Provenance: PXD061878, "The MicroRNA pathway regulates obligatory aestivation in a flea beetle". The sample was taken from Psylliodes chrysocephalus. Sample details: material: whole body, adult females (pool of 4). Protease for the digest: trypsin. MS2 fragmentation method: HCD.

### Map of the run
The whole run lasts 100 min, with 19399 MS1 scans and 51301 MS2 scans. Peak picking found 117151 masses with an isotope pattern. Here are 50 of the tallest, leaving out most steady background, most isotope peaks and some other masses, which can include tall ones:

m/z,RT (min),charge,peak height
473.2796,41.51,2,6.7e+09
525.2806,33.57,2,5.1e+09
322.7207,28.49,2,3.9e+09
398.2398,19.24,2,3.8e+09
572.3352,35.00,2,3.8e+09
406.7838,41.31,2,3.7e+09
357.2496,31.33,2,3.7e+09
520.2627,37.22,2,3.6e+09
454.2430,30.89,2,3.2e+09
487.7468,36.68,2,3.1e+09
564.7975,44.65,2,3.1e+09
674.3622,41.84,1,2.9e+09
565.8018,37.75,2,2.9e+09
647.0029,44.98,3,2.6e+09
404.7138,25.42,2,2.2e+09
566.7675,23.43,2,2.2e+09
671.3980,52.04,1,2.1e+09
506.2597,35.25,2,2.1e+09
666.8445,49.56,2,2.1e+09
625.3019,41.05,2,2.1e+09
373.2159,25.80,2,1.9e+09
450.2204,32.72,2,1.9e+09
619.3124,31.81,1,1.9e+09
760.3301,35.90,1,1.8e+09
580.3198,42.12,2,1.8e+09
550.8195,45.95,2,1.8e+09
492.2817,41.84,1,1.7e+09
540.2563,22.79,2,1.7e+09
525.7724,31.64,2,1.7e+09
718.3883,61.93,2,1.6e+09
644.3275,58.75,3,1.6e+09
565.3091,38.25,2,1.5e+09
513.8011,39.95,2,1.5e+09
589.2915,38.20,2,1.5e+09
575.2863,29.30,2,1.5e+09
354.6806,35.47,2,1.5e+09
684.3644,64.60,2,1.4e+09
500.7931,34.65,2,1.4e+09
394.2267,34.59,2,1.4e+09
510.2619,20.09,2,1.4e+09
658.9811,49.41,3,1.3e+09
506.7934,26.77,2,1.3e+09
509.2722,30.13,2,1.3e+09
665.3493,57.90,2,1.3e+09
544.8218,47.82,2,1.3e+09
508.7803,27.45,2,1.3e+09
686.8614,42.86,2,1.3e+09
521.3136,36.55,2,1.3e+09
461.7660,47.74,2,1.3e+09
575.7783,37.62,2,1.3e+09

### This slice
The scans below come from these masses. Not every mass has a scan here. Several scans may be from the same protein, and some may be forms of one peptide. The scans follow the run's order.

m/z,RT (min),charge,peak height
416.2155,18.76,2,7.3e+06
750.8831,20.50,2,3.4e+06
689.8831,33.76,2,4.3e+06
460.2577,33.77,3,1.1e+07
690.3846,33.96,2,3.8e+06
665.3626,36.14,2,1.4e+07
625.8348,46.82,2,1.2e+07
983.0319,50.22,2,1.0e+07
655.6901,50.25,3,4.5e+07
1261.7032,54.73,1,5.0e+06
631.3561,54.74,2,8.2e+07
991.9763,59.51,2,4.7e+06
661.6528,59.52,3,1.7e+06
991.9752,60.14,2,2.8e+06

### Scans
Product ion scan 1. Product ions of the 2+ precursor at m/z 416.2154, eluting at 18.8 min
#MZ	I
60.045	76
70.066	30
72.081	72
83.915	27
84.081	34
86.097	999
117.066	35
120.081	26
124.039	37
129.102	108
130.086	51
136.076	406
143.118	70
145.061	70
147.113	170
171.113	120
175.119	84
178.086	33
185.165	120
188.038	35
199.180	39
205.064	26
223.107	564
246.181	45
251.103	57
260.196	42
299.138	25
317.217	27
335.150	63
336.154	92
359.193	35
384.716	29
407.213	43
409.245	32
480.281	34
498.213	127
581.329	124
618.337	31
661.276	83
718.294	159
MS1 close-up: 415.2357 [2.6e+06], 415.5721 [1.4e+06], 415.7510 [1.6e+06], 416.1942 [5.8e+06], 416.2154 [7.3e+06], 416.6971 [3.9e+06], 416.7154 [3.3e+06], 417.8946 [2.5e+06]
Peptide: SYTAYVK - 99%
What each peak is: 60.045 = a1, 72.081 = Imm-V, 84.081 = Imm-K-NH3, 129.102 = y1-H2O, 130.086 = y1-NH3, 136.076 = Imm-Y, 147.113 = y1, 223.107 = a2, 246.181 = y2, 251.103 = b2, 336.154 = internal YTA, 407.213 = parent-H2O++, 409.245 = y3, 480.281 = y4, 581.329 = y5

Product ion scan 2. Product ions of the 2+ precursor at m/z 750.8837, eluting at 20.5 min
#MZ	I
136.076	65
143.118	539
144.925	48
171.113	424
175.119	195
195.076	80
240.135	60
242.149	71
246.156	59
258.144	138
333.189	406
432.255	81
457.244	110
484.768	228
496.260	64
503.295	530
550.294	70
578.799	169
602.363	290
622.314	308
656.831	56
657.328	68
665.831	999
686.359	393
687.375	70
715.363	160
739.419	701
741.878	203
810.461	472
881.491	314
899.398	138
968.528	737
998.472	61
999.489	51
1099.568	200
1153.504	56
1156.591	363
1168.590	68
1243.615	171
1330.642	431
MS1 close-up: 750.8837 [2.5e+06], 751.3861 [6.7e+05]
Peptide: AVSSGMSAAHVAVSAR - 99%
What each peak is: 143.118 = a2, 171.113 = b2, 175.119 = y1, 240.135 = b3-H2O, 246.156 = y2, 258.144 = b3, 333.189 = y3, 432.255 = y4, 484.768 = y10++, 503.295 = y5, 550.294 = y11++, 578.799 = y12++, 602.363 = y6, 622.314 = y13++, 656.831 = y14-H2O++, 657.328 = y14-H2O++ isotope, 665.831 = y14++, 715.363 = y15++, 739.419 = y7, 741.878 = parent-H2O++, 810.461 = y8, 881.491 = y9, 899.398 = b10, 968.528 = y10, 998.472 = b11, 1099.568 = y11, 1156.591 = y12, 1168.590 = b13, 1243.615 = y13, 1330.642 = y14

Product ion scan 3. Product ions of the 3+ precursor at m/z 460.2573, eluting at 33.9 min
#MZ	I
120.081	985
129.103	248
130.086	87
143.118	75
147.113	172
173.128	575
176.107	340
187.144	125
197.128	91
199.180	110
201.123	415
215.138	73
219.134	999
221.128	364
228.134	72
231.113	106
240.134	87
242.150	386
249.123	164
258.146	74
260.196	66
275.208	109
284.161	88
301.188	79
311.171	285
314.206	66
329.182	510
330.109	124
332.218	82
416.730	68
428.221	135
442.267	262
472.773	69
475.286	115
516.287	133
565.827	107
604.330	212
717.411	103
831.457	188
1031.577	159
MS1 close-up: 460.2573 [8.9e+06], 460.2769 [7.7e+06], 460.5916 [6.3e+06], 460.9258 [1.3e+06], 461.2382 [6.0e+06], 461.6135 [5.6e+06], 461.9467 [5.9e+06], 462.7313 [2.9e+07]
Peptide: FTVSINIEAEKK - 99%
What each peak is: 120.081 = Imm-F, 129.103 = y1-H2O, 130.086 = y1-NH3, 147.113 = y1, 221.128 = a2, 231.113 = b2-H2O, 249.123 = b2, 275.208 = y2, 311.171 = internal AEK-H2O, 329.182 = internal AEK, 472.773 = y8++, 475.286 = y4, 516.287 = y9++, 565.827 = y10++, 604.330 = y5, 717.411 = y6, 831.457 = y7, 1031.577 = y9

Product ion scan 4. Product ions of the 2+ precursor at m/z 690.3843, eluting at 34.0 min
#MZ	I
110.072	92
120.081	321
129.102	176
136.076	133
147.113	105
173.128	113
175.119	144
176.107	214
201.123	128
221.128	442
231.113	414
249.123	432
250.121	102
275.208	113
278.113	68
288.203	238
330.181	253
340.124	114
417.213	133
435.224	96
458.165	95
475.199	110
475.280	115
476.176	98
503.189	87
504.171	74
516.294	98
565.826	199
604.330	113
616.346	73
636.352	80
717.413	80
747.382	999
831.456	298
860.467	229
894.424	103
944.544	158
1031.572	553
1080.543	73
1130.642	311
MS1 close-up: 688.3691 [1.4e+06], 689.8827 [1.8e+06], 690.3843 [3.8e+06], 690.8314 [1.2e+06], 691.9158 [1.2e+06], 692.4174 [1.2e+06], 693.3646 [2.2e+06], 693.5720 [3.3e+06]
Peptide: FTVSINIEAEKK picked at isotope +1 - 99%
What each peak is: 120.081 = Imm-F, 129.102 = y1-H2O, 147.113 = y1, 173.128 = internal TV-CO, 201.123 = internal TV, 221.128 = a2, 231.113 = b2-H2O, 249.123 = b2, 275.208 = y2, 330.181 = b3-H2O, 417.213 = b4-H2O, 435.224 = b4, 516.294 = y9++, 565.826 = y10++, 604.330 = y5, 616.346 = y11++, 717.413 = y6, 831.456 = y7, 944.544 = y8, 1031.572 = y9, 1130.642 = y10

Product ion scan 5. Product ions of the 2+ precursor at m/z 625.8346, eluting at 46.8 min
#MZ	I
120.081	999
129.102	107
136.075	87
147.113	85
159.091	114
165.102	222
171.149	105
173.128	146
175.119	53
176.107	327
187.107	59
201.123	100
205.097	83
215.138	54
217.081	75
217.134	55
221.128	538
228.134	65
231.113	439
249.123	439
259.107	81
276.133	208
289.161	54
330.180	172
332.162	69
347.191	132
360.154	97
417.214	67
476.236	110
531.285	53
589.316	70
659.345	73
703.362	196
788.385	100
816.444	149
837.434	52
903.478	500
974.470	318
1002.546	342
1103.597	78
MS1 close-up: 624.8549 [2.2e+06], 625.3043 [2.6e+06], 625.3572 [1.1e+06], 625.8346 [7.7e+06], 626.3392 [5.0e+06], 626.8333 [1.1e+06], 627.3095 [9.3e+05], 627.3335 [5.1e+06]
Relative to scan 3, this peptide measures about 128.10 Da lighter. The peaks in common include that scan's b2 and y1. Shifted by that mass: scan 3's y4 to 347.191 (y3 here), y5 to 476.236 (y4 here), y6 to 589.316 (y5 here), y7 to 703.362 (y6 here), y9 to 903.478 (y8 here).
Peptide: FTVSINIEAEK - 99%
What each peak is: 120.081 = Imm-F, 129.102 = y1-H2O, 147.113 = y1, 173.128 = internal TV-CO, 187.107 = internal VS, 201.123 = internal TV, 221.128 = a2, 228.134 = internal IN, 231.113 = b2-H2O, 249.123 = b2, 330.180 = b3-H2O, 347.191 = y3, 417.214 = b4-H2O, 476.236 = y4, 589.316 = y5, 703.362 = y6, 816.444 = y7, 903.478 = y8, 1002.546 = y9, 1103.597 = y10

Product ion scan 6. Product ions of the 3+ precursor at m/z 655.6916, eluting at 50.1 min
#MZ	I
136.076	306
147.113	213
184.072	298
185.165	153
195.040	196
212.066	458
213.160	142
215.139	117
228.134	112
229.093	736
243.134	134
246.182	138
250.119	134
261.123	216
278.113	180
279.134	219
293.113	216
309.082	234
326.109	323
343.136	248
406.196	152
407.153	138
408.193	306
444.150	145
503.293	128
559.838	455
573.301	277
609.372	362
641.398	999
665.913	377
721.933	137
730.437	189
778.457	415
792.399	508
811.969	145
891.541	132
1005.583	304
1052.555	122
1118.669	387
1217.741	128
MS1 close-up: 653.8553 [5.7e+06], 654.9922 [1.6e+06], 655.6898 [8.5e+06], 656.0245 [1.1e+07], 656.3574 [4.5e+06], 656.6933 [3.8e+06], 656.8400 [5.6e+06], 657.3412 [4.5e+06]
Peptide: NNNYELVLNIHPGQIVK - 99%
What each peak is: 136.076 = Imm-Y, 147.113 = y1, 185.165 = internal LV-CO, 212.066 = b2-NH3, 213.160 = internal LV, 215.139 = internal EL-CO, 228.134 = internal LN, 229.093 = b2, 243.134 = internal EL, 246.182 = y2, 250.119 = internal NY-CO, 278.113 = internal NY, 293.113 = internal YE, 326.109 = b3-NH3, 343.136 = b3, 406.196 = internal YEL, 503.293 = y9++, 559.838 = y10++, 609.372 = y11++, 641.398 = y6, 665.913 = y12++, 730.437 = y13++, 778.457 = y7, 811.969 = y14++, 891.541 = y8, 1005.583 = y9, 1118.669 = y10, 1217.741 = y11

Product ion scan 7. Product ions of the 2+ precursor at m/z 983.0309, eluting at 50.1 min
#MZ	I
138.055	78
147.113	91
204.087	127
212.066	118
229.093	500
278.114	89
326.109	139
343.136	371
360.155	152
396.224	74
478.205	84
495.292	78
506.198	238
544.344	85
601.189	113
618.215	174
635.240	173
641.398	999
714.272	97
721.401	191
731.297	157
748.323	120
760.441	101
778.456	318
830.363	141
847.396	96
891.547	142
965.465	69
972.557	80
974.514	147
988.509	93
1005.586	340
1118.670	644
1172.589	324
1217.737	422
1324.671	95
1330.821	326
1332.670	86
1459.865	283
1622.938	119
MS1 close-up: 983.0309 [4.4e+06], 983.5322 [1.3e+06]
The same neutral mass as scan 6, in a different charge state and at about the same time. Shared peaks include that scan's b3, y1, y6, y7, y8, y9, y10 and y11.
Peptide: NNNYELVLNIHPGQIVK - 99%
What each peak is: 147.113 = y1, 212.066 = b2-NH3, 229.093 = b2, 278.114 = internal NY, 326.109 = b3-NH3, 343.136 = b3, 396.224 = internal PGQI, 478.205 = a4, 495.292 = internal PGQIV, 506.198 = b4, 544.344 = y5, 618.215 = b5-NH3, 635.240 = b5, 641.398 = y6, 731.297 = b6-NH3, 748.323 = b6, 778.456 = y7, 830.363 = b7-NH3, 847.396 = b7, 891.547 = y8, 974.514 = parent-NH3++, 1005.586 = y9, 1118.670 = y10, 1217.737 = y11, 1324.671 = b11, 1330.821 = y12, 1459.865 = y13, 1622.938 = y14

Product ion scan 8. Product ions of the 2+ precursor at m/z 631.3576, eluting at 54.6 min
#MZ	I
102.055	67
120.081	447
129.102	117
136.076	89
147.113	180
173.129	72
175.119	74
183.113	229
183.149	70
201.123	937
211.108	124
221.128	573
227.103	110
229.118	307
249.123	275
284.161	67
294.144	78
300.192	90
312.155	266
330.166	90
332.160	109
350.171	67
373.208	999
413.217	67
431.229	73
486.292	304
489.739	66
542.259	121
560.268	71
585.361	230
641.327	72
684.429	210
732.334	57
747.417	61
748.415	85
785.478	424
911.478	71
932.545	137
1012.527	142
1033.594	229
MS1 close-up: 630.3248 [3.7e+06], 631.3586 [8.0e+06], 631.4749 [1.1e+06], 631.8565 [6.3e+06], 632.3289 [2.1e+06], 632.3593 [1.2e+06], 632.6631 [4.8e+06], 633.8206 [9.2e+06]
Peptide: EVTFTVVLPEK - 99%
What each peak is: 102.055 = a1, 120.081 = Imm-F, 129.102 = y1-H2O, 147.113 = y1, 201.123 = a2, 211.108 = b2-H2O, 221.128 = internal TF-CO, 227.103 = internal PE, 229.118 = b2, 249.123 = internal TF, 300.192 = internal TVV, 312.155 = b3-H2O, 330.166 = b3, 332.160 = internal TFT-H2O, 350.171 = internal TFT, 373.208 = y3, 486.292 = y4, 560.268 = b5-H2O, 585.361 = y5, 684.429 = y6, 785.478 = y7, 932.545 = y8, 1033.594 = y9

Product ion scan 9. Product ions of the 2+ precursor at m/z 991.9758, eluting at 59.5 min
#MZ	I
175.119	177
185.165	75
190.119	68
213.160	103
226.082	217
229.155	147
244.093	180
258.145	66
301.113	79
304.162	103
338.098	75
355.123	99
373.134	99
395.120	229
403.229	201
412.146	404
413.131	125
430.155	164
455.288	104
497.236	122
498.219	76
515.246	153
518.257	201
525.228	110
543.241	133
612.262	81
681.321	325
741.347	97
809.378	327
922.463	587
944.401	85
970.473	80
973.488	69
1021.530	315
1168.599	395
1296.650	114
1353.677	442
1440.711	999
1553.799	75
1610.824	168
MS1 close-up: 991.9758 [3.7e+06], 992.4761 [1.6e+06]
Peptide: ENEGISGQFVLQYDVER - 99%
What each peak is: 175.119 = y1, 185.165 = internal VL-CO, 213.160 = internal VL, 226.082 = b2-H2O, 244.093 = b2, 258.145 = internal GIS, 301.113 = internal NEG, 304.162 = y2, 355.123 = b3-H2O, 373.134 = b3, 403.229 = y3, 412.146 = b4-H2O, 413.131 = b4-NH3, 430.155 = b4, 515.246 = a5, 518.257 = y4, 525.228 = b5-H2O, 543.241 = b5, 612.262 = b6-H2O, 681.321 = y5, 809.378 = y6, 922.463 = y7, 1021.530 = y8, 1168.599 = y9, 1296.650 = y10, 1353.677 = y11, 1440.711 = y12, 1553.799 = y13, 1610.824 = y14

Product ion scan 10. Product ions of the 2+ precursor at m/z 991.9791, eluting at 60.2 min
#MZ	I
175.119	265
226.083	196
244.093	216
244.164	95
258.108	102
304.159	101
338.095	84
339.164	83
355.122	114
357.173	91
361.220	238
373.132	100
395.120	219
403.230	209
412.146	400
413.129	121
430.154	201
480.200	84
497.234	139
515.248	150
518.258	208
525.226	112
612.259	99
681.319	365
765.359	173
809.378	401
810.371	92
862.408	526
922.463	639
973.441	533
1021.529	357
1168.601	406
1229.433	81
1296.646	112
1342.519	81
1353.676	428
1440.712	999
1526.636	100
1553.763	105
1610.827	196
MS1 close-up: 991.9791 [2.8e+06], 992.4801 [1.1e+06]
Same precursor as scan 9. Shared peaks include that scan's y6, y7, y8, y9, y10, y11, y12 and y14.
Peptide: ENEGISGQFVLQYDVER - 99%
What each peak is: 175.119 = y1, 226.083 = b2-H2O, 244.093 = b2, 304.159 = y2, 355.122 = b3-H2O, 373.132 = b3, 403.230 = y3, 412.146 = b4-H2O, 413.129 = b4-NH3, 430.154 = b4, 518.258 = y4, 525.226 = b5-H2O, 612.259 = b6-H2O, 681.319 = y5, 809.378 = y6, 922.463 = y7, 1021.529 = y8, 1168.601 = y9, 1296.646 = y10, 1353.676 = y11, 1440.712 = y12, 1610.827 = y14

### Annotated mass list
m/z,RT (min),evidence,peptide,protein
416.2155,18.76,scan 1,SYTAYVK,Inter-alpha-trypsin inhibitor heavy chain H4-like (A0A9P0D959)
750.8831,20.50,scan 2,AVSSGMSAAHVAVSAR,Inter-alpha-trypsin inhibitor heavy chain H4-like (A0A9P0D959)
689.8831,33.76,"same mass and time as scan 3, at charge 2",FTVSINIEAEKK,Inter-alpha-trypsin inhibitor heavy chain H4-like (A0A9P0D959)
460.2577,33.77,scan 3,FTVSINIEAEKK,Inter-alpha-trypsin inhibitor heavy chain H4-like (A0A9P0D959)
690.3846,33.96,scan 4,FTVSINIEAEKK picked at isotope +1,Inter-alpha-trypsin inhibitor heavy chain H4-like (A0A9P0D959)
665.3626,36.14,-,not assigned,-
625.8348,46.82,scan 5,FTVSINIEAEK,Inter-alpha-trypsin inhibitor heavy chain H4-like (A0A9P0D959)
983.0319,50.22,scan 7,NNNYELVLNIHPGQIVK,Inter-alpha-trypsin inhibitor heavy chain H4-like (A0A9P0D959)
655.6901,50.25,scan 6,NNNYELVLNIHPGQIVK,Inter-alpha-trypsin inhibitor heavy chain H4-like (A0A9P0D959)
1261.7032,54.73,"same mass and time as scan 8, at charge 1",EVTFTVVLPEK,Inter-alpha-trypsin inhibitor heavy chain H4-like (A0A9P0D959)
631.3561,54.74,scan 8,EVTFTVVLPEK,Inter-alpha-trypsin inhibitor heavy chain H4-like (A0A9P0D959)
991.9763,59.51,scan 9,ENEGISGQFVLQYDVER,Inter-alpha-trypsin inhibitor heavy chain H4-like (A0A9P0D959)
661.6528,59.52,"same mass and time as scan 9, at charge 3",ENEGISGQFVLQYDVER,Inter-alpha-trypsin inhibitor heavy chain H4-like (A0A9P0D959)
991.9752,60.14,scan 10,ENEGISGQFVLQYDVER,Inter-alpha-trypsin inhibitor heavy chain H4-like (A0A9P0D959)

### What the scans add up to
- Scans 1, 2, 3, 4, 5, 6, 7, 8, 9 and 10: 7 peptides of Inter-alpha-trypsin inhibitor heavy chain H4-like (PSYICH_LOCUS14615, A0A9P0D959). These scans cover residues 109-119, 133-139, 151-166, 171-182, 197-213 and 284-300 of its 881 residues.